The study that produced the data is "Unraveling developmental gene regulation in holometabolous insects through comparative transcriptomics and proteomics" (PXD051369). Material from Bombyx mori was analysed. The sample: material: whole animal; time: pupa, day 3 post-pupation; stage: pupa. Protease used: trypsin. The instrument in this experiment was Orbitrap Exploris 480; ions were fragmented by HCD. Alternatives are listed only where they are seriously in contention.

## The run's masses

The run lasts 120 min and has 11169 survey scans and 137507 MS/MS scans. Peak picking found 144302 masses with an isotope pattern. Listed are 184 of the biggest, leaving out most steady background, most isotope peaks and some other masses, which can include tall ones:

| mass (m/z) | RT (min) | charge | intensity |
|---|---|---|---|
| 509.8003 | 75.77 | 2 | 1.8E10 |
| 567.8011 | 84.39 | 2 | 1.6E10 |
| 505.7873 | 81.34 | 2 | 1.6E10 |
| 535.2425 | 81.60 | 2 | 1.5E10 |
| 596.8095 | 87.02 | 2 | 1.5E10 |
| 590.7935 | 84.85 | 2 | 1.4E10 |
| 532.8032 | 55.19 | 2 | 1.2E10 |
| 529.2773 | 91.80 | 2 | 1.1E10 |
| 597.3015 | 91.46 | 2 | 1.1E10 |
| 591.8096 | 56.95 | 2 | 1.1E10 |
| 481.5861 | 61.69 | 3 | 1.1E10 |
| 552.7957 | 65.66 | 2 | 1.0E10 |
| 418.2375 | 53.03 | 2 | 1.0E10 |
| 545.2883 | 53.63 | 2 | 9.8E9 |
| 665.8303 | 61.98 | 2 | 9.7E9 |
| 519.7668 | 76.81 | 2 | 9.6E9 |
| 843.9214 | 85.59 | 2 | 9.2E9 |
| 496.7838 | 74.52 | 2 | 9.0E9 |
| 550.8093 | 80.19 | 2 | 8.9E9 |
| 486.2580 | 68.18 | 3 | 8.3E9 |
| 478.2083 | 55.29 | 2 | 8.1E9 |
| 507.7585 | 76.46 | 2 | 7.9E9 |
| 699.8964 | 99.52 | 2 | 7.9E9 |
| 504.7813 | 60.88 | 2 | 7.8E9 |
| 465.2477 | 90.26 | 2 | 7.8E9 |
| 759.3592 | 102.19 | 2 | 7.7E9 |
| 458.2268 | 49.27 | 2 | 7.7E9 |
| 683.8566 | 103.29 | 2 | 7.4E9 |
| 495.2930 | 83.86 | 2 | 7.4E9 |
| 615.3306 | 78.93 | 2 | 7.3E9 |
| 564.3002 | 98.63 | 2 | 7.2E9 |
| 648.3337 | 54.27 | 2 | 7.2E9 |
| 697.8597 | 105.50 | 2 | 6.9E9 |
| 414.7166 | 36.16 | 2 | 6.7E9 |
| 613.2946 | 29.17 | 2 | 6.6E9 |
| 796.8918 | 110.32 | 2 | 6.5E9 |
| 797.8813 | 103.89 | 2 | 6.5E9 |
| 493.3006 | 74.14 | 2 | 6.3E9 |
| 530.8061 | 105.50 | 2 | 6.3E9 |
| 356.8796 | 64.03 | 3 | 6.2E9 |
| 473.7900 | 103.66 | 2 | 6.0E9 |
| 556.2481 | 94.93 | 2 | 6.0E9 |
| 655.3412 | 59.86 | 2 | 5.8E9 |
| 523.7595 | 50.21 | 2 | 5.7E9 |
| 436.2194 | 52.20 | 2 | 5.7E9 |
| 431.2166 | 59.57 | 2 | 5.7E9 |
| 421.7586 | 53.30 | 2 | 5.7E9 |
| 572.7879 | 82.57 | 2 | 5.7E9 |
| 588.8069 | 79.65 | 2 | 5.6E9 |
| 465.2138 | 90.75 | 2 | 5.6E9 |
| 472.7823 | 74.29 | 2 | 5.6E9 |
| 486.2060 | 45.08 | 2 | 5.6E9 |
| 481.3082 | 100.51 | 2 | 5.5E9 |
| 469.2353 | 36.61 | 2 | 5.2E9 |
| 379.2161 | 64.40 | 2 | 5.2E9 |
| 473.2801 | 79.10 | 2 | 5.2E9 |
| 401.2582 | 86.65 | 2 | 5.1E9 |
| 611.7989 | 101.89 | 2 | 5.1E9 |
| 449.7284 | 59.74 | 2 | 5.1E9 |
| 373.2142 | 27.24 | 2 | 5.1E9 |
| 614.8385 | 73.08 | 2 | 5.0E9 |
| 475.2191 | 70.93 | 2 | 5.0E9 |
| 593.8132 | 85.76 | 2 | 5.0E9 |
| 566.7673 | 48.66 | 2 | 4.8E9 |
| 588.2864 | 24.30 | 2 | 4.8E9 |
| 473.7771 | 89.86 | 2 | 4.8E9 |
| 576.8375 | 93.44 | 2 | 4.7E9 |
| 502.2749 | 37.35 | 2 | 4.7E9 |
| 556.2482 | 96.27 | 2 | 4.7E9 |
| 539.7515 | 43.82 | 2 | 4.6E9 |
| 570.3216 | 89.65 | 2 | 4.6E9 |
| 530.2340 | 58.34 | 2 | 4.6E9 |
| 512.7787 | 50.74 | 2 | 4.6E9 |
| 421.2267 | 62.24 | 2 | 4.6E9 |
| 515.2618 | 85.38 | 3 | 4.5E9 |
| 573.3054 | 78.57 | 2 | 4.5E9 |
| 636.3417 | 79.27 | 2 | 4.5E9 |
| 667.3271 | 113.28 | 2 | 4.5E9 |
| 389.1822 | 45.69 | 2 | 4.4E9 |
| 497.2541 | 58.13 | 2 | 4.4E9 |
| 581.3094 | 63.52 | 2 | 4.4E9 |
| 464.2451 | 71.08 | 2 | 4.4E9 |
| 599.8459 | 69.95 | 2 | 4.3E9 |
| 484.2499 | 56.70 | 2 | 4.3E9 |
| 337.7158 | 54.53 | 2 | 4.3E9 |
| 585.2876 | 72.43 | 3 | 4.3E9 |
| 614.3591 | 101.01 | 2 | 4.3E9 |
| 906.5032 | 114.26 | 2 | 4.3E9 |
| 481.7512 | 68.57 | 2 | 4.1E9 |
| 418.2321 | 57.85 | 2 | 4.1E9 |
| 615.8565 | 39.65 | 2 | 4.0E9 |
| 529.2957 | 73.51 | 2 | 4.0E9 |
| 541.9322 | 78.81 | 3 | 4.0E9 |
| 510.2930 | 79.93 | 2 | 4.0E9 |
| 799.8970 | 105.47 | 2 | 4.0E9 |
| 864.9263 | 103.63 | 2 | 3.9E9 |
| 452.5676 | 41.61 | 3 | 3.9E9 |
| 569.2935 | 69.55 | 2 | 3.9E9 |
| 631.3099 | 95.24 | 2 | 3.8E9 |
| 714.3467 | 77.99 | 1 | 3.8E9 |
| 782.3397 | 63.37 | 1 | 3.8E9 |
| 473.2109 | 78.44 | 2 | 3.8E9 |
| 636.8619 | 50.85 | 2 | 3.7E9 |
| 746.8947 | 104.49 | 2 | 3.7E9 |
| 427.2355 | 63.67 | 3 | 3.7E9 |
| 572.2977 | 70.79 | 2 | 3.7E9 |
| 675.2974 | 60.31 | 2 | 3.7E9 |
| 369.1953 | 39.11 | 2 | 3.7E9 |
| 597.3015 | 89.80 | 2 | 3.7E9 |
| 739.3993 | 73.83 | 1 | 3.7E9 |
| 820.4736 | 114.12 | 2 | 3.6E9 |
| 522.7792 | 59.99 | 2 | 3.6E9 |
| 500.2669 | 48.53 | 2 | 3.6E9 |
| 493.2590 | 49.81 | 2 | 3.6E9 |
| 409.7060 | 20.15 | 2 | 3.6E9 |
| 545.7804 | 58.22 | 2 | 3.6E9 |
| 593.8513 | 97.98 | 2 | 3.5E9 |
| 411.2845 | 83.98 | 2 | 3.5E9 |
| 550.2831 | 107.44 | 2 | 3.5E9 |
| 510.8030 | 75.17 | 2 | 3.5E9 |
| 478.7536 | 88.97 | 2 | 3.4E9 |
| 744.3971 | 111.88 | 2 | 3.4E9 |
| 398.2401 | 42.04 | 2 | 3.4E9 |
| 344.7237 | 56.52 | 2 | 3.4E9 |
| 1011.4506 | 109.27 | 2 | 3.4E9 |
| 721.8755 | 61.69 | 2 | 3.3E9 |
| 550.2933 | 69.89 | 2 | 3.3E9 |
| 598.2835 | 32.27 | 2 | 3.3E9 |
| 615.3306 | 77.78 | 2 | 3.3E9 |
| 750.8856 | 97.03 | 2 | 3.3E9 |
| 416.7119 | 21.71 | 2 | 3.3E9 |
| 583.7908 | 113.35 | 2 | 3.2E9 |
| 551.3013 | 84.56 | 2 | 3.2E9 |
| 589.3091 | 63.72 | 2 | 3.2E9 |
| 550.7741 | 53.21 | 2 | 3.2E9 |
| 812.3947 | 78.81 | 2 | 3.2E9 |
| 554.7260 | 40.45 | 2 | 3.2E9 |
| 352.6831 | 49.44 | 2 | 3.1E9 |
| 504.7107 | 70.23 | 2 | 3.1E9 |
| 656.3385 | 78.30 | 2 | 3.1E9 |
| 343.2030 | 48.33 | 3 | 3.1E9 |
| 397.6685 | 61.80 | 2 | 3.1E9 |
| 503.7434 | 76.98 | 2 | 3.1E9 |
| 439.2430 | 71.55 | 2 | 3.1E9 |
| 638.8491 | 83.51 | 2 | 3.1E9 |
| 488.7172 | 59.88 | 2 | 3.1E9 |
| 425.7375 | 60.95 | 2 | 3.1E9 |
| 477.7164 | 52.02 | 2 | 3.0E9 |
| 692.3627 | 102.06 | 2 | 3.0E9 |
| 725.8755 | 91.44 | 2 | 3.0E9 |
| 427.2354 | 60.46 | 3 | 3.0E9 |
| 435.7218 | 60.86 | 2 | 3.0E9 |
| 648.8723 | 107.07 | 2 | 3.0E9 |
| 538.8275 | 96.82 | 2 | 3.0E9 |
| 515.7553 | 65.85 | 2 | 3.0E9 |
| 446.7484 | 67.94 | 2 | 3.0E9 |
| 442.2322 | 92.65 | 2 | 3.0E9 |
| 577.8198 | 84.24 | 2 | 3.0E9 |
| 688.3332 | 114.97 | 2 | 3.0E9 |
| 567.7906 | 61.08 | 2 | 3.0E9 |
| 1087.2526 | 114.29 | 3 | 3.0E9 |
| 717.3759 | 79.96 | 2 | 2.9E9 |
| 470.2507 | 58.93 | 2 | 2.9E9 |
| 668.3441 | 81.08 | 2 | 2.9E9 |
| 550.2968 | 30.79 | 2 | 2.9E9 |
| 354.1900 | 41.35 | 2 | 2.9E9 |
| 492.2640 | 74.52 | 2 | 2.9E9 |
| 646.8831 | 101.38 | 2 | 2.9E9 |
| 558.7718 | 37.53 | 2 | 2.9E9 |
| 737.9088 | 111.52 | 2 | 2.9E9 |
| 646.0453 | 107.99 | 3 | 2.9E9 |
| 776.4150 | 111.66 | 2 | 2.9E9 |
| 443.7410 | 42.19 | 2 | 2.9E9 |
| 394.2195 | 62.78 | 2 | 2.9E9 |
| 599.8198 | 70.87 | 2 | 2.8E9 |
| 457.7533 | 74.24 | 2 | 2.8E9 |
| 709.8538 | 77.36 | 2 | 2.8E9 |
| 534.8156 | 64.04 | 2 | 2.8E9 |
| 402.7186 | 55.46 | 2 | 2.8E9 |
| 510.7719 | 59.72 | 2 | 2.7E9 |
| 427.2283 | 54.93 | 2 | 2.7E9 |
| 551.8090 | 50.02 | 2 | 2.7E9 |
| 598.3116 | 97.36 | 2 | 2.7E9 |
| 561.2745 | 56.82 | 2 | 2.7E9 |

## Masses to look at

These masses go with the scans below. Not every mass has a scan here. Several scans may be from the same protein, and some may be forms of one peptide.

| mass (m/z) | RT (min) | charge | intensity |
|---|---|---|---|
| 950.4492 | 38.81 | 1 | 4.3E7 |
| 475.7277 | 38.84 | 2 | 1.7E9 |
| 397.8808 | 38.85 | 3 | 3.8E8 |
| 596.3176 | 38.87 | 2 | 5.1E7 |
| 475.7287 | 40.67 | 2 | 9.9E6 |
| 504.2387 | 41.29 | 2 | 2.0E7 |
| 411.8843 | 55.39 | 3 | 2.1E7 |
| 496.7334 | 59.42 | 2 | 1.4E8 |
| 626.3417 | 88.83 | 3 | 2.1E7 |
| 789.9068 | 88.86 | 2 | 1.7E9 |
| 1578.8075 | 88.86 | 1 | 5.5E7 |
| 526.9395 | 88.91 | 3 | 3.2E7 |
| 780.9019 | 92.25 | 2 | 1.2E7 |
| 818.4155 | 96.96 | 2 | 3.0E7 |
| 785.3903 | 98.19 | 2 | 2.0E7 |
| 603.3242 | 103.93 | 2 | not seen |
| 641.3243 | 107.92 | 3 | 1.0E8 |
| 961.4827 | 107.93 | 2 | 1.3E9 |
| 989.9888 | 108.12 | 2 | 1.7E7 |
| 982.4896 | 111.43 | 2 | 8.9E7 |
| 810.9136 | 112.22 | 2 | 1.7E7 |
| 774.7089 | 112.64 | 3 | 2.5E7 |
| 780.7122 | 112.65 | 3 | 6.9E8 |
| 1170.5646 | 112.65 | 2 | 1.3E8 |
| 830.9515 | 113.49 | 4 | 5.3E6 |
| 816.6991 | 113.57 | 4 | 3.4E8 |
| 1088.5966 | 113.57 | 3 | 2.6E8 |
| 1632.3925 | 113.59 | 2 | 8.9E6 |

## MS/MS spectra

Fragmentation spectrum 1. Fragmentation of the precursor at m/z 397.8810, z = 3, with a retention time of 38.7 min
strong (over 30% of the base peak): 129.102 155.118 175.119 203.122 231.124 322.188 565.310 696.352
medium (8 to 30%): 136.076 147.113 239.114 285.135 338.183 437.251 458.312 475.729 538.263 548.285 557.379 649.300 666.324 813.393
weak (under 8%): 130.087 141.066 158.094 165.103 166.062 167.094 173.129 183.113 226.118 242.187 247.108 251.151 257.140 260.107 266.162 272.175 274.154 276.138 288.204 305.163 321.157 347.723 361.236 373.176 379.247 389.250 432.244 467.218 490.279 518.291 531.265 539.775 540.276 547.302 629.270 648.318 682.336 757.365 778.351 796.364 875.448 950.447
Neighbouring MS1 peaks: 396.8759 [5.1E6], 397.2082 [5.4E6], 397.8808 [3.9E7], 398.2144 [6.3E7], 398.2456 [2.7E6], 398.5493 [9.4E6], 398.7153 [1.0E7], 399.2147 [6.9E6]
Top candidate: LKHFQTDFR 0.99
From: Apolipophorins (A0A8R2AHC4)
Ion assignments: 322.188 y2+, 175.119 y1+, 813.393 y6+, 538.263 y4+, 475.729 y7++, 649.300 y5-NH3+, 666.324 y5+, 158.094 y1-NH3+, 467.218 y7-NH3++, 361.236 b3-H2O+, 379.247 b3+, 950.447 y7+, 531.265 y8-NH3++, 796.364 y6-NH3+, 540.276 y8++ iso1, 242.187 b2+, 539.775 y8++, 648.318 y5-H2O+, 305.163 y2-NH3+

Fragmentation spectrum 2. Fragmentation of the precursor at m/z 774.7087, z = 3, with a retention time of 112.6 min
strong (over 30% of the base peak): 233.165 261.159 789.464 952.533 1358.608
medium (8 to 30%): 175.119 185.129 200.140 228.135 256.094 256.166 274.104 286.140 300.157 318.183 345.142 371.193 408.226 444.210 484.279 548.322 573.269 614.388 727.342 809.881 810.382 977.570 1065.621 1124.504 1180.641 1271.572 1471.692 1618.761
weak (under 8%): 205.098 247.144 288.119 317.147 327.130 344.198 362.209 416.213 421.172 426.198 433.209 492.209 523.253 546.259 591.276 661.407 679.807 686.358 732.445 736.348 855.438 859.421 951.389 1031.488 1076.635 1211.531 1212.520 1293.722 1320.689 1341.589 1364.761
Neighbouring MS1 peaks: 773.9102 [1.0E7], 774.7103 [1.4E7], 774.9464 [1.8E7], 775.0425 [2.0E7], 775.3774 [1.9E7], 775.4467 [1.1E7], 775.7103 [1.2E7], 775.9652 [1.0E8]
Top candidate: LFGTDAVFLSFGD(-h2o)DKGFDFNK 0.45 or LFGTDAVFLSFGDD(-h2o)KGFDFNK 0.45
The site of the modification is ambiguous.
From: Apolipophorins (A0A8R2AHC4)
Ion assignments under the best match: 233.165 a2+, 1358.608 y12+, 261.159 b2+, 1618.761 y14+, 345.142 int GTDA, 1471.692 y13+, 1124.504 y10+, 1271.572 y11+, 408.226 y3+, 810.382 y14++ iso1, 727.342 y6+, 274.104 int GTD, 318.183 b3+, 809.881 y14++, 286.140 int DAV, 256.094 int GTD-H2O, 855.438 y7+, 736.348 y13++, 679.807 y12++, 1341.589 y12-NH3+, 205.098 int FG, 1031.488 b19++, 523.253 y4+, 288.119 int TDA, 686.358 b7-H2O+, 247.144 int VF, 421.172 int FGTD, 859.421 y15++, 433.209 int DAVF

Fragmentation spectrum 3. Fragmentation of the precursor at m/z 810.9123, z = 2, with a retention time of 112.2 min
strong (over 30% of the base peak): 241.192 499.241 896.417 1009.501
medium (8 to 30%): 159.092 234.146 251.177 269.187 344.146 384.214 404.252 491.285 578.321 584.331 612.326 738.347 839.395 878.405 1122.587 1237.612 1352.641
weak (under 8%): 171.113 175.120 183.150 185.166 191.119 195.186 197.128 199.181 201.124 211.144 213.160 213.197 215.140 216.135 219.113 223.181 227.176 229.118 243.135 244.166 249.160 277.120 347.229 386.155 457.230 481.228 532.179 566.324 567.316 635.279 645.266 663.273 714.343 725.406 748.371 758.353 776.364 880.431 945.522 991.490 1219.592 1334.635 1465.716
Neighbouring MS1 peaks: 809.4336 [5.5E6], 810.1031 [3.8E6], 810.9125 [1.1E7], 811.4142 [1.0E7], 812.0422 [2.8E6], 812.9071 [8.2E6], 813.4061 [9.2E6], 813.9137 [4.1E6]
Top candidate: (ac)-ILDDILGTC(cam)SSGISK 0.85
From: Apolipophorins (A0A8R2AHC4)
Ion assignments: 499.241 b4+, 896.417 y9+, 1009.501 y10+, 241.192 a2+, 269.187 b2+, 1352.641 y13+, 384.214 b3+, 251.177 b2-H2O+, 234.146 y2+, 612.326 b5+, 738.347 y7+, 839.395 y8+, 584.331 a5+, 404.252 y4+, 1237.612 y12+, 878.405 y9-H2O+, 1122.587 y11+, 344.146 int LDD, 578.321 y6+, 491.285 y5+, 991.490 y10-H2O+, 201.124 int IS, 481.228 b4-H2O+, 457.230 int LDDI, 1334.635 y13-H2O+, 199.181 int IL-CO, 1465.716 y14+, 227.176 int IL, 347.229 y3+, 216.135 y2-H2O+, 229.118 int LD, 171.113 int LG, 1219.592 y12-H2O+, 725.406 b6+

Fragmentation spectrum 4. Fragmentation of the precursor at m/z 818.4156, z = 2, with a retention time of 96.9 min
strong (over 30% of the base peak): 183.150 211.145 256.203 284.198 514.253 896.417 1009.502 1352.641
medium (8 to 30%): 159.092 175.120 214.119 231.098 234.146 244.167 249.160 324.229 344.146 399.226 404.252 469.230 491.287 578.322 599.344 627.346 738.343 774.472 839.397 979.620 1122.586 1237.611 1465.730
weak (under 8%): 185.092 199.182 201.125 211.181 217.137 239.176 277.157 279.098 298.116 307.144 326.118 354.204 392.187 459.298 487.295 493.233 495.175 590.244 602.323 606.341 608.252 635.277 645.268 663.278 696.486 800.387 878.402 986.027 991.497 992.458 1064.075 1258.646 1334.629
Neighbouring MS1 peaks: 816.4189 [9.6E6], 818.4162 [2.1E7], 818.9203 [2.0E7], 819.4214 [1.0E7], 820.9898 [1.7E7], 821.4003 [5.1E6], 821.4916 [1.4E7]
Against scan 3, the neutral mass is about 15.01 Da heavier. The peaks in common include scan 3's y7+, y8+, y9+, y10+, y11+, y12+, y13+ and y14+. Moved by the same mass: that scan's b2+ to 284.198, b3+ to 399.226, b4+ to 514.253.
Top candidate: (cam)-ILDDILGTC(cam)SSGISK 0.80
From: Apolipophorins (A0A8R2AHC4), if the peptide is right
Ion assignments: 256.203 a2+, 514.253 b4+, 896.417 y9+, 1009.502 y10+, 1352.641 y13+, 284.198 b2+, 1465.730 y14+, 738.343 y7+, 399.226 b3+, 234.146 y2+, 839.397 y8+, 1237.611 y12+, 1122.586 y11+, 404.252 y4+, 578.322 y6+, 344.146 int LDD, 491.287 y5+, 878.402 y9-H2O+, 1334.629 y13-H2O+, 991.497 y10-H2O+, 201.125 int IS

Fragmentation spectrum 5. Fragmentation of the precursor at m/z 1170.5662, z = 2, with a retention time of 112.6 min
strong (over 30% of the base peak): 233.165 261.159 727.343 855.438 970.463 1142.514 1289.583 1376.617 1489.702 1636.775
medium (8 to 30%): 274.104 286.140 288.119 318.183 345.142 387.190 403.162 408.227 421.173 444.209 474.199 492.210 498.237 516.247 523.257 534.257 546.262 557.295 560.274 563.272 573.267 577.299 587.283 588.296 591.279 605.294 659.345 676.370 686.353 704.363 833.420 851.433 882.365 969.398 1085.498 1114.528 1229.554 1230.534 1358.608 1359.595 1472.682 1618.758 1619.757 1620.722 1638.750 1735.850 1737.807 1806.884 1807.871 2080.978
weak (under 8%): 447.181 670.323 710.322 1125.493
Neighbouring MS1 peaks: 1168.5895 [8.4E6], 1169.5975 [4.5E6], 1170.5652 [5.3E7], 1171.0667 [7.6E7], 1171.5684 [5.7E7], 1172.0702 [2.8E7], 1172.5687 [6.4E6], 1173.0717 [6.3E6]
Top candidate: LFGTDAVFLSFGDDKGFDFNK 0.99
From: Apolipophorins (A0A8R2AHC4)
Ion assignments: 1376.617 y12+, 1636.775 y14+, 261.159 b2+, 1489.702 y13+, 1142.514 y10+, 233.165 a2+, 855.438 y7+, 1289.583 y11+, 727.343 y6+, 970.463 y8+, 704.363 b7+, 421.173 int FGTD, 345.142 int GTDA, 408.227 y3+, 318.183 b3+, 587.283 b6-H2O+, 1735.850 y15+, 605.294 b6+, 686.353 b7-H2O+, 676.370 a7+, 523.257 y4+, 286.140 int DAV, 1619.757 y14-NH3+, 534.257 b5+, 577.299 a6+, 516.247 b5-H2O+, 1359.595 y12-NH3+, 851.433 b8+, 1358.608 y12-H2O+, 1472.682 y13-NH3+, 1085.498 y9+, 1618.758 y14-H2O+, 833.420 b8-H2O+, 288.119 int TDA, 1806.884 y16+, 274.104 int GTD, 387.190 int TDAV, 670.323 y5+, 1125.493 y10-NH3+, 710.322 y6-NH3+

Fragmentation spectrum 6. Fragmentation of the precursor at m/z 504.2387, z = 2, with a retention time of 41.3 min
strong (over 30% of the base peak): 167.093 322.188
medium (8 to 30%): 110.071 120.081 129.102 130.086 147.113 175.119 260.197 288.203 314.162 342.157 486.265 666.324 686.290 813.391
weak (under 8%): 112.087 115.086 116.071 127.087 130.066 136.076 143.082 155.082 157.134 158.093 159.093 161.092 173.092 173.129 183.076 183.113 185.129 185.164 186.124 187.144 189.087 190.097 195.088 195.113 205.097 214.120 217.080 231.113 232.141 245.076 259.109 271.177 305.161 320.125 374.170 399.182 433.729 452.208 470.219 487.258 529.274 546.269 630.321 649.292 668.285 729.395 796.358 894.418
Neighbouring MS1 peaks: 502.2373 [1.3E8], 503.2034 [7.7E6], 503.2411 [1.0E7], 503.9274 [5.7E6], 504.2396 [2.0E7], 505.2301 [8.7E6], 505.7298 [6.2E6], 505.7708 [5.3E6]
Relative to scan 1, this peptide measures about 184.16 Da lighter. Recurring here: scan 1's y1+, y2+, y5+ and y6+.
Top candidate: H(cam)FQTDFR 0.60 or (cam)-HFQTDFR 0.25
The site of the modification is ambiguous.
From: Apolipophorins (A0A8R2AHC4)
Ion assignments under the best match: 167.093 a1+, 322.188 y2+, 813.391 y6+, 175.119 y1+, 120.081 immonium F, 342.157 b2+, 314.162 a2+, 686.290 b5+, 666.324 y5+, 110.071 immonium H, 158.093 y1-NH3+, 305.161 y2-NH3+, 452.208 b3-H2O+, 112.087 immonium R-NH3, 796.358 y6-NH3+, 668.285 b5-H2O+, 470.219 b3+, 649.292 y5-NH3+

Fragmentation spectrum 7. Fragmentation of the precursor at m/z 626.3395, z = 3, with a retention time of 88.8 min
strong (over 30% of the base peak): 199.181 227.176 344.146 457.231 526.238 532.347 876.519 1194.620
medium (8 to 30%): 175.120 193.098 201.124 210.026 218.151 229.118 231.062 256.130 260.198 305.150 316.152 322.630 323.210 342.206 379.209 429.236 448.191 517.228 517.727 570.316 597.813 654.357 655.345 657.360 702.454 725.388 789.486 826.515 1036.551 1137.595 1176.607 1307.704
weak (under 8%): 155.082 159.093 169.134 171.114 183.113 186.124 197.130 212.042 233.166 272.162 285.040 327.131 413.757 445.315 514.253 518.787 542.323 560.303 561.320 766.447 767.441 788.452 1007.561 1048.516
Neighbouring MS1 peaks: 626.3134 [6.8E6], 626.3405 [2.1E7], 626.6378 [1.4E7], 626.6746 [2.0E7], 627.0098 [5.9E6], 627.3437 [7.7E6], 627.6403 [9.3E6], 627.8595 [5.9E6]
Top candidate: ILDDILGTC(cam)SSGISK(cam)LK 0.85 or ILDDILGTC(cam)SSGISKLK(cam) 0.05
The site of the modification is ambiguous.
From: Apolipophorins (A0A8R2AHC4)
Ion assignments under the best match: 199.181 a2+, 344.146 int LDD, 1194.620 y11+, 876.519 y8+, 227.176 b2+, 532.347 y4+, 457.231 b4+, 789.486 y7+, 1036.551 y9+, 702.454 y6+, 1307.704 y12+, 201.124 int IS, 1137.595 y10+, 229.118 int LD, 429.236 a4+, 654.357 y12++, 570.316 b5+, 231.062 int DD, 342.206 b3+, 597.813 y11++, 1176.607 y11-H2O+, 260.198 y2+, 542.323 a5+, 445.315 y3+, 171.114 int LG, 272.162 int LGT, 183.113 int IS-H2O, 560.303 y10-H2O++

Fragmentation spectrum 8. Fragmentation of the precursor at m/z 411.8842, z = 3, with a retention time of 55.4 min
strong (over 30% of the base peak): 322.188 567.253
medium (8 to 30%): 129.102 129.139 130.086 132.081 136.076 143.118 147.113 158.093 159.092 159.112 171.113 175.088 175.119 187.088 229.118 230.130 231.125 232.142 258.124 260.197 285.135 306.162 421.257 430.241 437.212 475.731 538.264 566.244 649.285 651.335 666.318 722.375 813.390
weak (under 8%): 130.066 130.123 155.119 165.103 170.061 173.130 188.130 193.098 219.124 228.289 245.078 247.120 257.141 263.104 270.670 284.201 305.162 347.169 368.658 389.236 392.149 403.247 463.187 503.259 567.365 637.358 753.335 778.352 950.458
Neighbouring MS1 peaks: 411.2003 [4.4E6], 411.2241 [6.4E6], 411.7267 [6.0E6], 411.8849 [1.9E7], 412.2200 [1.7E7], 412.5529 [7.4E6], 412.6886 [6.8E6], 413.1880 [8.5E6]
Relative to scan 1, this peptide measures about 42.01 Da heavier. Recurring here: that scan's y1+, y2+, y4+, y5+, y6+, y7+ and y7++. Moved by the same mass: that scan's b2+ to 284.201, b3+ to 421.257.
Top candidate: (ac)-LKHFQTDFR 0.85
From: Apolipophorins (A0A8R2AHC4)
Ion assignments: 322.188 y2+, 175.119 y1+, 813.390 y6+, 538.264 y4+, 649.285 y5-NH3+, 475.731 y7++, 437.212 y3+, 666.318 y5+, 421.257 b3+, 158.093 y1-NH3+, 305.162 y2-NH3+, 403.247 b3-H2O+, 284.201 b2+, 950.458 y7+

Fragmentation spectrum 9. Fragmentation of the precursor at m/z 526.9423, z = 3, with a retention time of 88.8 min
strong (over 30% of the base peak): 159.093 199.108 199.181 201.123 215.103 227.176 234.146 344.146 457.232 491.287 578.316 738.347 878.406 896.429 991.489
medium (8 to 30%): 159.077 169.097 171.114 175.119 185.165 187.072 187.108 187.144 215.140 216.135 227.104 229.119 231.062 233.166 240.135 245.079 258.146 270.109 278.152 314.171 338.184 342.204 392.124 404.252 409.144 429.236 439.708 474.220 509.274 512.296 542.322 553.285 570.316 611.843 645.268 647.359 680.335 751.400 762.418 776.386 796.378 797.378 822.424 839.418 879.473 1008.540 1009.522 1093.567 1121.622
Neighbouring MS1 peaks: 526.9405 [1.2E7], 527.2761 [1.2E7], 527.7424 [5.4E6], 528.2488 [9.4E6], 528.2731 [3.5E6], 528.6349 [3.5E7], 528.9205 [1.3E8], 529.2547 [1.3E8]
Compared with scan 3, this peptide measures about 42.00 Da lighter. The peaks in common include scan 3's y2+, y4+, y5+, y6+ and y7+. Shifted by that mass: scan 3's b2+ to 227.176, b3+ to 342.204, b4+ to 457.232, b5+ to 570.316.
Top candidate: ILDDILGTC(cam)SSGISK 0.99
From: Apolipophorins (A0A8R2AHC4)
Ion assignments: 344.146 int LDD, 199.181 a2+, 457.232 b4+, 227.176 b2+, 234.146 y2+, 578.316 y6+, 878.406 y9-H2O+, 738.347 y7+, 991.489 y10-H2O+, 201.123 int IS, 491.287 y5+, 229.119 int LD, 159.077 int GT, 542.322 a5+, 404.252 y4+, 429.236 a4+, 553.285 y11-NH3++, 258.146 int SGI, 570.316 b5+, 231.062 int DD, 439.708 y9-H2O++, 240.135 int SGI-H2O, 342.204 b3+, 216.135 y2-H2O+, 392.124 int C(cam)SSG, 171.114 int LG

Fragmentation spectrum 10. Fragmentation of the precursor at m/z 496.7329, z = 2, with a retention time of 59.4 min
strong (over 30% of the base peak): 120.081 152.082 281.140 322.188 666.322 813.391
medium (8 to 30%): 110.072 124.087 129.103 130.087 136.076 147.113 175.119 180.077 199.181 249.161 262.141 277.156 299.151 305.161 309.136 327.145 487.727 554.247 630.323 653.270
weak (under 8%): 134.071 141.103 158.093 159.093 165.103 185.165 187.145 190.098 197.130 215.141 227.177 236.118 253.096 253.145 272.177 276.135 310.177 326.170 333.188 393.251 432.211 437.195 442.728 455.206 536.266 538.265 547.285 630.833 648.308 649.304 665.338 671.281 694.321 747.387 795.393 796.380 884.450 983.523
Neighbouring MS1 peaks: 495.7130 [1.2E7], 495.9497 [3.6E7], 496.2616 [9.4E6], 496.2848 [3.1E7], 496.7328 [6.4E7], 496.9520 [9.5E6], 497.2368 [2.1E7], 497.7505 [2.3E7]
Compared with scan 8, the neutral mass is about 241.18 Da lighter. Recurring here: that scan's y1+, y2+, y4+, y5+ and y6+. Moved by the same mass: scan 8's b3+ to 180.077 (b1+ here).
Top candidate: (ac)-HFQTDFR 0.85
From: Apolipophorins (A0A8R2AHC4)
Ion assignments: 152.082 a1+, 322.188 y2+, 120.081 immonium F, 813.391 y6+, 666.322 y5+, 175.119 y1+, 110.072 immonium H, 327.145 b2+, 309.136 b2-H2O+, 180.077 b1+, 487.727 precursor-H2O++, 299.151 a2+, 653.270 b5-H2O+, 305.161 y2-NH3+, 671.281 b5+, 538.265 y4+, 648.308 y5-H2O+, 437.195 b3-H2O+, 455.206 b3+, 158.093 y1-NH3+, 276.135 int FQ

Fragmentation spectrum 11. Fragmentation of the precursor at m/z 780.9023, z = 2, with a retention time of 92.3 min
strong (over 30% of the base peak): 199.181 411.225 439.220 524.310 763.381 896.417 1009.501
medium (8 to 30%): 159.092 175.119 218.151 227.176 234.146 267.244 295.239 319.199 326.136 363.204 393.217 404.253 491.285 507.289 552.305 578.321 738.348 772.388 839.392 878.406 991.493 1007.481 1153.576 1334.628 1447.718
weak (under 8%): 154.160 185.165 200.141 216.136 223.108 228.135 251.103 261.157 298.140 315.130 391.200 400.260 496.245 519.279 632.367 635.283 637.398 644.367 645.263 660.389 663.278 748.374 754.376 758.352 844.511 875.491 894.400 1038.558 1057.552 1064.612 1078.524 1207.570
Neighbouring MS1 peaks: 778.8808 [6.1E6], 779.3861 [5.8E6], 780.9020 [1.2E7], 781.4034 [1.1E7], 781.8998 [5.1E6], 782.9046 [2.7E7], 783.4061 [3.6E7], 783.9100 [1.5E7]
Top candidate: ILD(-h2o)DILGTC(cam)SSGISK 0.45 or ILDD(-h2o)ILGTC(cam)SSGISK 0.45
The site of the modification is ambiguous.
From: Apolipophorins (A0A8R2AHC4)
Ion assignments under the best match: 896.417 y9+, 439.220 b4+, 1009.501 y10+, 524.310 a5+, 411.225 a4+, 199.181 a2+, 227.176 b2+, 1334.628 y13+, 234.146 y2+, 552.305 b5+, 738.348 y7+, 839.392 y8+, 404.253 y4+, 491.285 y5+, 578.321 y6+, 326.136 int LD(-h2o)D, 1447.718 y14+, 772.388 precursor-NH3++, 878.406 y9-H2O+, 991.493 y10-H2O+, 496.245 y10-H2O++, 216.136 y2-H2O+

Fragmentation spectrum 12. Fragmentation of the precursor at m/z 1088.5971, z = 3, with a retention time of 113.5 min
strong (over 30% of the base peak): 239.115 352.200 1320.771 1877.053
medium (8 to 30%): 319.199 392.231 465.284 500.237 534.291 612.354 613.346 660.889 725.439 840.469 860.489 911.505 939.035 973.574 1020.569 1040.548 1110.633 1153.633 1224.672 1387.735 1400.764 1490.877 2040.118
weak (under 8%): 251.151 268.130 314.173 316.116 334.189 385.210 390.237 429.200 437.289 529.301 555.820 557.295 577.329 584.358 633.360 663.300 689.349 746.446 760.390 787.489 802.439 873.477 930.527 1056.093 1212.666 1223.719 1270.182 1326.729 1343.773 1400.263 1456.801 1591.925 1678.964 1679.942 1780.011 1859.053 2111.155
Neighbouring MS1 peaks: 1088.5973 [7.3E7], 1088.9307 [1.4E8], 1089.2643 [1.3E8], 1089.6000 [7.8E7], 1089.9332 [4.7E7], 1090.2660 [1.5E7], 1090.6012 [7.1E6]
Top candidate: THLLFLDAELAYPTSTGLPLHLNLVGSATAK 0.99
From: Apolipophorins (A0A8R2AHC4)
Ion assignments: 239.115 b2+, 352.200 b3+, 1320.771 y13+, 1877.053 y19+, 1224.672 b11+, 465.284 b4+, 1040.548 b9+, 939.035 y19++, 612.354 b5+, 1387.735 b12+, 534.291 y6+, 1153.633 b10+, 840.469 b7+, 660.889 y13++, 725.439 b6+, 860.489 y9+, 1020.569 y20++, 1110.633 y11+, 973.574 y10+, 911.505 b8+, 319.199 y3+, 1490.877 y15+, 2040.118 y20+, 1400.764 y27++ iso1, 555.820 y11++, 633.360 y7+, 429.200 int LDAE, 584.358 a5+, 314.173 int AEL, 251.151 int HL, 316.116 int DAE, 557.295 int PTSTGL, 1056.093 y21++, 1591.925 y16+, 334.189 b3-H2O+, 746.446 y8+, 1678.964 y17+, 2111.155 y21+, 1326.729 y26++, 437.289 a4+, 1270.182 y25++, 1780.011 y18+, 1859.053 y19-H2O+, 1400.263 y27++, 390.237 y4+, 930.527 y19-NH3++, 385.210 int AELA, 1223.719 y12+, 1212.666 y24++, 1456.801 y28++

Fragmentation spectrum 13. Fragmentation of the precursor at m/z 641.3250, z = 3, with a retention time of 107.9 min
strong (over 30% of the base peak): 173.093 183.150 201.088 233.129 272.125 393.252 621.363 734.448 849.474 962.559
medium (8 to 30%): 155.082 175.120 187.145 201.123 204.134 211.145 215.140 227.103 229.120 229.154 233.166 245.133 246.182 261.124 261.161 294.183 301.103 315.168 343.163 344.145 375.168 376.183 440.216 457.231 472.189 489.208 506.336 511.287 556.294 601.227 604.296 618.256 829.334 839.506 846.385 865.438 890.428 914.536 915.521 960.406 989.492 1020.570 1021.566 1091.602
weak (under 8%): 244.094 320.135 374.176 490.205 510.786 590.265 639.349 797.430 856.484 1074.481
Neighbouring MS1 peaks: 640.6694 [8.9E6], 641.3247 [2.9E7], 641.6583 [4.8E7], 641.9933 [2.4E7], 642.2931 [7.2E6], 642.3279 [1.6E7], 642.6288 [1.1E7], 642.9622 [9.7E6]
Top candidate: AEAAPYNNELDLDIFVK 0.99
From: Apolipophorins (A0A8R2AHC4)
Ion assignments: 201.088 b2+, 272.125 b3+, 849.474 y7+, 173.093 a2+, 962.559 y8+, 393.252 y3+, 233.129 int PY-CO, 621.363 y5+, 734.448 y6+, 618.256 int PYNNE, 457.231 int LDLD, 375.168 int PYN, 506.336 y4+, 246.182 y2+, 229.154 y2-NH3+, 343.163 b4+, 344.145 int DLD, 229.120 int LD, 201.123 int LD-CO, 261.124 int PY, 489.208 int PYNN, 233.166 int IF-CO, 261.161 int IF, 315.168 a4+, 1091.602 y9+, 440.216 b5+, 960.406 b9+, 244.094 int NE

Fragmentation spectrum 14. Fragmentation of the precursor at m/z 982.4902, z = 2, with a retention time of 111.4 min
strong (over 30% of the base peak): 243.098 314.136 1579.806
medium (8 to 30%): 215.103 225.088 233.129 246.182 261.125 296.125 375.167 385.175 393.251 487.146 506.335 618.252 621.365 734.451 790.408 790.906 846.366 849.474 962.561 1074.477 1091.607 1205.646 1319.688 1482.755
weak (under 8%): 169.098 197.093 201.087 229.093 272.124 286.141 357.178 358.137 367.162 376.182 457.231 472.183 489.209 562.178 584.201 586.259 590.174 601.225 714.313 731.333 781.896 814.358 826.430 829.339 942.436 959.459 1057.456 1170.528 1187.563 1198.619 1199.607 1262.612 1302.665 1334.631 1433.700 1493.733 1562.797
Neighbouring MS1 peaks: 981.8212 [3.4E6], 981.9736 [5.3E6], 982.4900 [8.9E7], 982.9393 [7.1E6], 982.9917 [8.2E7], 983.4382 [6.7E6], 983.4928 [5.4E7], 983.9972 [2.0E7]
Relative to scan 13, the neutral mass is about 42.01 Da heavier. Recurring here: scan 13's y2+, y3+, y4+, y5+, y6+, y7+, y8+ and y9+. Moved by the same mass: scan 13's b2+ to 243.098, b3+ to 314.136, b4+ to 385.175.
Top candidate: (ac)-AEAAPYNNELDLDIFVK 0.75
From: Apolipophorins (A0A8R2AHC4), if the peptide is right
Ion assignments: 314.136 b3+, 243.098 b2+, 1579.806 y13+, 233.129 int PY-CO, 215.103 a2+, 393.251 y3+, 790.906 y13++ iso1, 1319.688 y11+, 790.408 y13++, 962.561 y8+, 849.474 y7+, 296.125 b3-H2O+, 375.167 int PYN, 225.088 b2-H2O+, 385.175 b4+, 618.252 int PYNNE, 506.335 y4+, 246.182 y2+, 734.451 y6+, 261.125 int PY, 1205.646 y10+, 621.365 y5+, 1091.607 y9+, 1482.755 y12+, 781.896 y13-NH3++, 201.087 int EA, 489.209 int PYNN, 357.178 a4+, 169.098 int AP, 272.124 int EAA, 367.162 b4-H2O+, 457.231 int LDLD, 1302.665 y11-NH3+, 286.141 a3+, 358.137 int NNE, 229.093 int NN

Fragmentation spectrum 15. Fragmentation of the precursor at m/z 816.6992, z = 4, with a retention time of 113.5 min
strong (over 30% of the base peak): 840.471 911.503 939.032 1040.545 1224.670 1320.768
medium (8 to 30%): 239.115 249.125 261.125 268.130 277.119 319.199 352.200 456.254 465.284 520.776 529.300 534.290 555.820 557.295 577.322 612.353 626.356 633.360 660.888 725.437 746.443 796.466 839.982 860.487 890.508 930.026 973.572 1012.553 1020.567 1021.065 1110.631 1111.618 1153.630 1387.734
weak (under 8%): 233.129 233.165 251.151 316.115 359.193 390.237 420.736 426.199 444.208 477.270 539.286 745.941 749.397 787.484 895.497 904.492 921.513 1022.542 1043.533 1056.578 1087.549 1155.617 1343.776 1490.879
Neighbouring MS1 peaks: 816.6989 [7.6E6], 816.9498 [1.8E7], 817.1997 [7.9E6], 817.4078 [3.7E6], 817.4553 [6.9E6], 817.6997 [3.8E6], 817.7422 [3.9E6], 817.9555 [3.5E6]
Same neutral mass as scan 12, in a different charge state and at about the same time. Shared peaks include scan 12's y10+, y11+, y11++, y13+, y13++, y15+, y19++ and y20++.
Top candidate: THLLFLDAELAYPTSTGLPLHLNLVGSATAK 0.99
From: Apolipophorins (A0A8R2AHC4)
Ion assignments: 1040.545 b9+, 939.032 y19++, 1320.768 y13+, 840.471 b7+, 1224.670 b11+, 911.503 b8+, 660.888 y13++, 1153.630 b10+, 534.290 y6+, 612.353 b5+, 352.200 b3+, 860.487 y9+, 557.295 int PTSTGL, 839.982 y17++, 520.776 b9++, 725.437 b6+, 973.572 y10+, 465.284 b4+, 1110.631 y11+, 239.115 b2+, 890.508 y18++, 746.443 y8+, 1021.065 y20++ iso1, 626.356 y19+++, 319.199 y3+, 796.466 y16++, 633.360 y7+, 456.254 b8++, 555.820 y11++, 1020.567 y20++, 930.026 y19-H2O++, 1387.734 b12+, 1012.553 a9+, 261.125 int YP, 577.322 b10++, 745.941 y15++, 316.115 int DAE, 420.736 b7++, 233.129 int YP-CO, 1490.879 y15+, 477.270 y5+, 390.237 y4+, 444.208 int PTSTG, 1022.542 b9-H2O+, 251.151 int HL, 359.193 int STGL

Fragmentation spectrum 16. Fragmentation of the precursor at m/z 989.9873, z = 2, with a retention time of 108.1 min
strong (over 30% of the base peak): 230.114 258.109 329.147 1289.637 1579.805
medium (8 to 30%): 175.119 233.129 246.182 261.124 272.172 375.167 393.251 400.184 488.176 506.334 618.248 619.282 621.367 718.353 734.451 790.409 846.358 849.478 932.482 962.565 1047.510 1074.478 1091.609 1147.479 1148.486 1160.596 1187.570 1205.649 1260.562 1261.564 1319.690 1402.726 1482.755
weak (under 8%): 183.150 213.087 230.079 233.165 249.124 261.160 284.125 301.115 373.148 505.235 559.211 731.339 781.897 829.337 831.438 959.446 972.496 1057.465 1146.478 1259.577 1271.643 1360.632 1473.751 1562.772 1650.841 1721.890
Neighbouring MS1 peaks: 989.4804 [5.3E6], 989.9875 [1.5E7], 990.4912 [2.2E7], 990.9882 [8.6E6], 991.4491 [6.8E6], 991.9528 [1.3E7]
Top candidate: (cam)-AEAAPYNNELDLDIFVK 0.35
From: Apolipophorins (A0A8R2AHC4), if the peptide is right
Ion assignments: 329.147 b3+, 258.109 b2+, 1579.805 y13+, 230.114 a2+, 790.409 y13++, 1319.690 y11+, 400.184 b4+, 233.129 int PY-CO, 962.565 y8+, 734.451 y6+, 849.478 y7+, 1205.649 y10+, 506.334 y4+, 393.251 y3+, 375.167 int PYN, 246.182 y2+, 1091.609 y9+, 621.367 y5+, 1482.755 y12+, 261.124 int PY, 731.339 int PYNNEL, 1650.841 y14+, 1562.772 y13-NH3+, 261.160 int IF, 1721.890 y15+, 233.165 int IF-CO, 781.897 y13-NH3++

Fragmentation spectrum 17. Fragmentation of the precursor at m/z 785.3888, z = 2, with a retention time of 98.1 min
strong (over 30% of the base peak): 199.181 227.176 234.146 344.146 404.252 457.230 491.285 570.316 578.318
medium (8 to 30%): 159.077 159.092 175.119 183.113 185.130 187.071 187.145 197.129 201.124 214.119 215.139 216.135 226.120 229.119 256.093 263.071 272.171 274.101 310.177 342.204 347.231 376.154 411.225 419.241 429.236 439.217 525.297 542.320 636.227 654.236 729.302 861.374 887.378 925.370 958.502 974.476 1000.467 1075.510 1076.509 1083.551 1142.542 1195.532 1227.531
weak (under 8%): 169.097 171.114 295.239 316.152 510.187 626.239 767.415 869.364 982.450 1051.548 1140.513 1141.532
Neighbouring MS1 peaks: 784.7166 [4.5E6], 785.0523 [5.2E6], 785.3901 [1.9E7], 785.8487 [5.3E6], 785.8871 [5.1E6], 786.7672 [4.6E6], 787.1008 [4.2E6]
Against scan 9, the neutral mass is about 9.04 Da lighter. The peaks in common include that scan's b2+, b3+, b4+, b5+, y2+, y4+, y5+ and y6+.
Top candidate: ILDDILGTC(triox)SSGISK 0.90
From: Apolipophorins (A0A8R2AHC4)
Ion assignments: 491.285 y5+, 457.230 b4+, 234.146 y2+, 199.181 a2+, 344.146 int LDD, 578.318 y6+, 227.176 b2+, 404.252 y4+, 570.316 b5+, 1000.467 y10+, 342.204 b3+, 542.320 a5+, 347.231 y3+, 201.124 int IS, 887.378 y9+, 159.077 int GT, 229.119 int LD, 429.236 a4+, 216.135 y2-H2O+, 183.113 int IS-H2O, 439.217 b4-H2O+, 171.114 int LG, 982.450 y10-H2O+, 869.364 y9-H2O+

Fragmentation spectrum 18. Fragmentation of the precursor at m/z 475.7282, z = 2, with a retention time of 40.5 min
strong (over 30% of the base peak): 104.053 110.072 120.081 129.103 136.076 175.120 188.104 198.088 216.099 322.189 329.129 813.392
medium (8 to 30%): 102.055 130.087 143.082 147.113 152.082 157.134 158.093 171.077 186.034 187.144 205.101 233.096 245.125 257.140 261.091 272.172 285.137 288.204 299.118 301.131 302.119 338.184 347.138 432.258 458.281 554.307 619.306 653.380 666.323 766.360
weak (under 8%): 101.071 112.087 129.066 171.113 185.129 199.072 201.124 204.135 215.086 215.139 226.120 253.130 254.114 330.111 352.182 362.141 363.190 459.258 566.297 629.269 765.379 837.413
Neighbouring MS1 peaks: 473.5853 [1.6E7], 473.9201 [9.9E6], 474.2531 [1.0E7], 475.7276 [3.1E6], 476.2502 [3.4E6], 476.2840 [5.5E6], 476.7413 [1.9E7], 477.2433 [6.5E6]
Against scan 10, the neutral mass is about 42.01 Da lighter. Shared peaks include scan 10's y1+, y2+, y5+ and y6+. Moved by the same mass: scan 10's b2+ to 285.137, b5+ to 629.269.
Top candidate: HFQTDFR 0.90
From: Apolipophorins (A0A8R2AHC4)
Ion assignments: 110.072 immonium H, 175.120 y1+, 322.189 y2+, 120.081 immonium F, 813.392 y6+, 257.140 a2+, 666.323 y5+, 285.137 b2+, 158.093 y1-NH3+, 112.087 immonium R-NH3, 101.071 immonium Q, 629.269 b5+

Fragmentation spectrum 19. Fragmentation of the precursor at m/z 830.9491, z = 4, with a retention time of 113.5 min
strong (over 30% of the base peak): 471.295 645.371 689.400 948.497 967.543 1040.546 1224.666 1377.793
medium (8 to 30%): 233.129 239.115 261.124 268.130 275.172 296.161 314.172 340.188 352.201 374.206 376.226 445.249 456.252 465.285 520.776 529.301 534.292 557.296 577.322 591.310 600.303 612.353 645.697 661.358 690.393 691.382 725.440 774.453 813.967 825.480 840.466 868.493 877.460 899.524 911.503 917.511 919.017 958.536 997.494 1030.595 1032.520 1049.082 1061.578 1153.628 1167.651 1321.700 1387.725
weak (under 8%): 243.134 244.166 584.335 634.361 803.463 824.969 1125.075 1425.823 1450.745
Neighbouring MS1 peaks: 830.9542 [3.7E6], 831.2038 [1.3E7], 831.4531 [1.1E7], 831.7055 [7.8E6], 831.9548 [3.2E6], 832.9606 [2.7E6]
Top candidate: not identified

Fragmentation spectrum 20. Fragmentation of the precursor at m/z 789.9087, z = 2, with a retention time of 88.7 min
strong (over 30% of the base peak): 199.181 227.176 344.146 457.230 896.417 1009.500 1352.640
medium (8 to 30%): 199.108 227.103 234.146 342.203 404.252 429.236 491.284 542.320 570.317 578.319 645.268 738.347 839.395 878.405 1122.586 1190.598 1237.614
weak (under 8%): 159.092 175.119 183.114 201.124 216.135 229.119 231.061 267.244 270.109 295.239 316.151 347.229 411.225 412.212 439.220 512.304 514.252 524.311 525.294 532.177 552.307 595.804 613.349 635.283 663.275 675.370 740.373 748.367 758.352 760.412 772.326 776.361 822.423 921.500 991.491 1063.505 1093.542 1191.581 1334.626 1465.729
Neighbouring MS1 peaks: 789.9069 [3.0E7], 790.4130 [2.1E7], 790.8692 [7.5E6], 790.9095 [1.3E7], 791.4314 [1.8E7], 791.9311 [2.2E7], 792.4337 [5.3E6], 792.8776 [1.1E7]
Same neutral mass as scan 9, at another charge and at about the same time. Shared peaks include scan 9's b3+, b4+, b5+, y2+, y4+, y5+, y6+ and y7+.
Top candidate: ILDDILGTC(cam)SSGISK 0.99
From: Apolipophorins (A0A8R2AHC4)
Ion assignments: 896.417 y9+, 1009.500 y10+, 457.230 b4+, 199.181 a2+, 344.146 int LDD, 227.176 b2+, 1352.640 y13+, 342.203 b3+, 542.320 a5+, 234.146 y2+, 738.347 y7+, 839.395 y8+, 429.236 a4+, 570.317 b5+, 404.252 y4+, 1122.586 y11+, 491.284 y5+, 578.319 y6+, 1237.614 y12+, 878.405 y9-H2O+, 201.124 int IS, 991.491 y10-H2O+, 229.119 int LD, 439.220 b4-H2O+, 1465.729 y14+, 347.229 y3+, 1334.626 y13-H2O+, 231.061 int DD, 183.114 int IS-H2O, 216.135 y2-H2O+, 552.307 b5-H2O+

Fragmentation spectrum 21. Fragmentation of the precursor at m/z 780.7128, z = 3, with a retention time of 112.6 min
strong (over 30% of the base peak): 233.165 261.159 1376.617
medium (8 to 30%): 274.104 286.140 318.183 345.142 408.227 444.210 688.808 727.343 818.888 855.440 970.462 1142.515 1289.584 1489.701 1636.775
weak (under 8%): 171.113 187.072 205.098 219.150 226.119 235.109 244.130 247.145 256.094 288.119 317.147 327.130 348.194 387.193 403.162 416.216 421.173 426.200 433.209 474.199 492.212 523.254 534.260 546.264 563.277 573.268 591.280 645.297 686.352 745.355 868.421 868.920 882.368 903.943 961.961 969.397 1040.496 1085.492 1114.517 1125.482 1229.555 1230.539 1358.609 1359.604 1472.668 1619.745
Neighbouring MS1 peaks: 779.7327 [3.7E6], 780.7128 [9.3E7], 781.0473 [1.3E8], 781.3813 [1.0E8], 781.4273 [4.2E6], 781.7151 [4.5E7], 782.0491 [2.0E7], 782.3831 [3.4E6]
The same neutral mass as scan 5, at another charge and at about the same time. Shared peaks include scan 5's y7+, y8+, y9+, y10+, y11+, y12+, y13+ and y14+.
Top candidate: LFGTDAVFLSFGDDKGFDFNK 0.99
From: Apolipophorins (A0A8R2AHC4)
Ion assignments: 233.165 a2+, 1376.617 y12+, 261.159 b2+, 345.142 int GTDA, 1142.515 y10+, 1636.775 y14+, 1489.701 y13+, 727.343 y6+, 1289.584 y11+, 818.888 y14++, 855.440 y7+, 286.140 int DAV, 318.183 b3+, 274.104 int GTD, 408.227 y3+, 970.462 y8+, 688.808 y12++, 1040.496 b19++, 256.094 int GTD-H2O, 523.254 y4+, 288.119 int TDA, 1359.604 y12-NH3+, 421.173 int FGTD, 205.098 int FG, 247.145 int VF, 745.355 y13++, 686.352 b7-H2O+, 868.920 y15++ iso1, 433.209 int DAVF, 187.072 int DA, 244.130 y2-NH3+, 1085.492 y9+, 645.297 y11++, 1358.609 y12-H2O+, 219.150 int VF-CO, 903.943 y16++, 1619.745 y14-NH3+, 1472.668 y13-NH3+, 1125.482 y10-NH3+, 348.194 int FLS, 868.421 y15++, 171.113 int AV, 235.109 int SF, 534.260 b5+

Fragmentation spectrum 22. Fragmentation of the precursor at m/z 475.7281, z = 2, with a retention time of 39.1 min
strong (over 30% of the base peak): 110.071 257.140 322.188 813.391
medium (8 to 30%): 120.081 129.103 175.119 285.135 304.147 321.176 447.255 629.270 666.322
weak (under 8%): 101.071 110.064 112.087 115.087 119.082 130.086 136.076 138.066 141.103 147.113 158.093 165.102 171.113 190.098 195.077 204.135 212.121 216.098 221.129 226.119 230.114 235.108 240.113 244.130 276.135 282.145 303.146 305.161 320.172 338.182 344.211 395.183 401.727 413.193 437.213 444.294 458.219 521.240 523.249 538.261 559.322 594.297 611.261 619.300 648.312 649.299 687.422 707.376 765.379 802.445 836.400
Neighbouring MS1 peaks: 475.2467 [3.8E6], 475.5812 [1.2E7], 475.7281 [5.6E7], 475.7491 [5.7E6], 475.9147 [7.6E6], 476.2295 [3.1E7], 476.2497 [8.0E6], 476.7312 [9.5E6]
The same precursor as scan 18. The peaks in common include that scan's b2+, b5+, y1+, y2+, y5+ and y6+.
Top candidate: HFQTDFR 0.99
From: Apolipophorins (A0A8R2AHC4)
Ion assignments: 110.071 immonium H, 322.188 y2+, 813.391 y6+, 257.140 a2+, 285.135 b2+, 120.081 immonium F, 666.322 y5+, 175.119 y1+, 629.270 b5+, 395.183 b3-H2O+, 305.161 y2-NH3+, 649.299 y5-NH3+, 276.135 int FQ, 648.312 y5-H2O+, 538.261 y4+, 158.093 y1-NH3+, 230.114 int QT, 112.087 immonium R-NH3, 521.240 y4-NH3+, 413.193 b3+, 437.213 y3+, 611.261 b5-H2O+, 101.071 immonium Q

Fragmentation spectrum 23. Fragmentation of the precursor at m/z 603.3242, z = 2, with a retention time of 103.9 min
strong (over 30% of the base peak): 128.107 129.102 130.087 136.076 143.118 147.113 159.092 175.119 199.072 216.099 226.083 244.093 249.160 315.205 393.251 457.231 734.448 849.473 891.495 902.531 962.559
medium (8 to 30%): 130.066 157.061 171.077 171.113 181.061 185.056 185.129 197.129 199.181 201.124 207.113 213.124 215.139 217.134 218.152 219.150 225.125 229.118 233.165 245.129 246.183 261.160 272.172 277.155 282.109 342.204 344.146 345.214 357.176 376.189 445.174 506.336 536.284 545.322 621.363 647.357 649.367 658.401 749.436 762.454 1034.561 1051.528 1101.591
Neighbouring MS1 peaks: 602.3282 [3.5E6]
Against scan 13, this peptide measures about 716.32 Da lighter. Shared peaks include that scan's y2+, y3+, y4+, y5+, y6+, y7+ and y8+. Shifted by that mass: that scan's b9+ to 244.093 (b2+ here).
Top candidate: NELDLDIFVK 0.99
From: Apolipophorins (A0A8R2AHC4)
Ion assignments: 216.099 a2+, 147.113 y1+, 129.102 y1-H2O+, 244.093 b2+, 849.473 y7+, 393.251 y3+, 962.559 y8+, 457.231 int LDLD, 226.083 b2-H2O+, 130.087 y1-NH3+, 734.448 y6+, 344.146 int DLD, 621.363 y5+, 246.183 y2+, 506.336 y4+, 357.176 b3+, 376.189 int DIF, 342.204 int LDL

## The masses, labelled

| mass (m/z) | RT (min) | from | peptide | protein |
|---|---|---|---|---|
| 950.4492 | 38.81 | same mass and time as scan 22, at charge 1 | HFQTDFR | Apolipophorins (A0A8R2AHC4) |
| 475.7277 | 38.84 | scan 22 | HFQTDFR | Apolipophorins (A0A8R2AHC4) |
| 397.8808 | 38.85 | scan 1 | LKHFQTDFR | Apolipophorins (A0A8R2AHC4) |
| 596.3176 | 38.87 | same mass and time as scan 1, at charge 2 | LKHFQTDFR | Apolipophorins (A0A8R2AHC4) |
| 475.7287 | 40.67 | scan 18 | HFQTDFR | Apolipophorins (A0A8R2AHC4) |
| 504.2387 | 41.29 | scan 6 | H(cam)FQTDFR (site uncertain) | Apolipophorins (A0A8R2AHC4) |
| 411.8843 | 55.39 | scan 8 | (ac)-LKHFQTDFR | Apolipophorins (A0A8R2AHC4) |
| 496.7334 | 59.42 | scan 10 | (ac)-HFQTDFR | Apolipophorins (A0A8R2AHC4) |
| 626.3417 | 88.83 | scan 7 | ILDDILGTC(cam)SSGISK(cam)LK (site uncertain) | Apolipophorins (A0A8R2AHC4) |
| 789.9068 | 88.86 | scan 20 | ILDDILGTC(cam)SSGISK | Apolipophorins (A0A8R2AHC4) |
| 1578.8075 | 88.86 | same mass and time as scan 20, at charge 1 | ILDDILGTC(cam)SSGISK | Apolipophorins (A0A8R2AHC4) |
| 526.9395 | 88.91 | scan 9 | ILDDILGTC(cam)SSGISK | Apolipophorins (A0A8R2AHC4) |
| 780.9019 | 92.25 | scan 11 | ILD(-h2o)DILGTC(cam)SSGISK (site uncertain) | Apolipophorins (A0A8R2AHC4) |
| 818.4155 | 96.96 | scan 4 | (cam)-ILDDILGTC(cam)SSGISK (uncertain) | Apolipophorins (A0A8R2AHC4), if the peptide is right |
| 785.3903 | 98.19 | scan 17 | ILDDILGTC(triox)SSGISK | Apolipophorins (A0A8R2AHC4) |
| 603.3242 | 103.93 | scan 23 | NELDLDIFVK | Apolipophorins (A0A8R2AHC4) |
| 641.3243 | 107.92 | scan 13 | AEAAPYNNELDLDIFVK | Apolipophorins (A0A8R2AHC4) |
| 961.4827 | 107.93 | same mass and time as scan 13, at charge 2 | AEAAPYNNELDLDIFVK | Apolipophorins (A0A8R2AHC4) |
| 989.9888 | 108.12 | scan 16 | (cam)-AEAAPYNNELDLDIFVK (only a guess) | Apolipophorins (A0A8R2AHC4), if the peptide is right |
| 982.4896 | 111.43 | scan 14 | (ac)-AEAAPYNNELDLDIFVK (uncertain) | Apolipophorins (A0A8R2AHC4), if the peptide is right |
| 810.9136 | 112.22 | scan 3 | (ac)-ILDDILGTC(cam)SSGISK | Apolipophorins (A0A8R2AHC4) |
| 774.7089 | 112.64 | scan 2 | LFGTDAVFLSFGD(-h2o)DKGFDFNK (site uncertain) | Apolipophorins (A0A8R2AHC4) |
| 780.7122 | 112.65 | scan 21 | LFGTDAVFLSFGDDKGFDFNK | Apolipophorins (A0A8R2AHC4) |
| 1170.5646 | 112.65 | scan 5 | LFGTDAVFLSFGDDKGFDFNK | Apolipophorins (A0A8R2AHC4) |
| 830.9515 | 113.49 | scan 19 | no label | - |
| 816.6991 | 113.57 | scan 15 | THLLFLDAELAYPTSTGLPLHLNLVGSATAK | Apolipophorins (A0A8R2AHC4) |
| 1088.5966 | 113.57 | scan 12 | THLLFLDAELAYPTSTGLPLHLNLVGSATAK | Apolipophorins (A0A8R2AHC4) |
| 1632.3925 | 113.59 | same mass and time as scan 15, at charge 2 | THLLFLDAELAYPTSTGLPLHLNLVGSATAK | Apolipophorins (A0A8R2AHC4) |

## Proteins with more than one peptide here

- Scans 1, 2, 3, 5, 6, 7, 8, 9, 10, 11, 12, 13, 15, 17, 18, 20, 21, 22 and 23: 8 peptides of Apolipophorins (A0A8R2AHC4). These scans cover residues 725-817 of its 3317 residues. Scans 4, 14 and 16 may belong here too.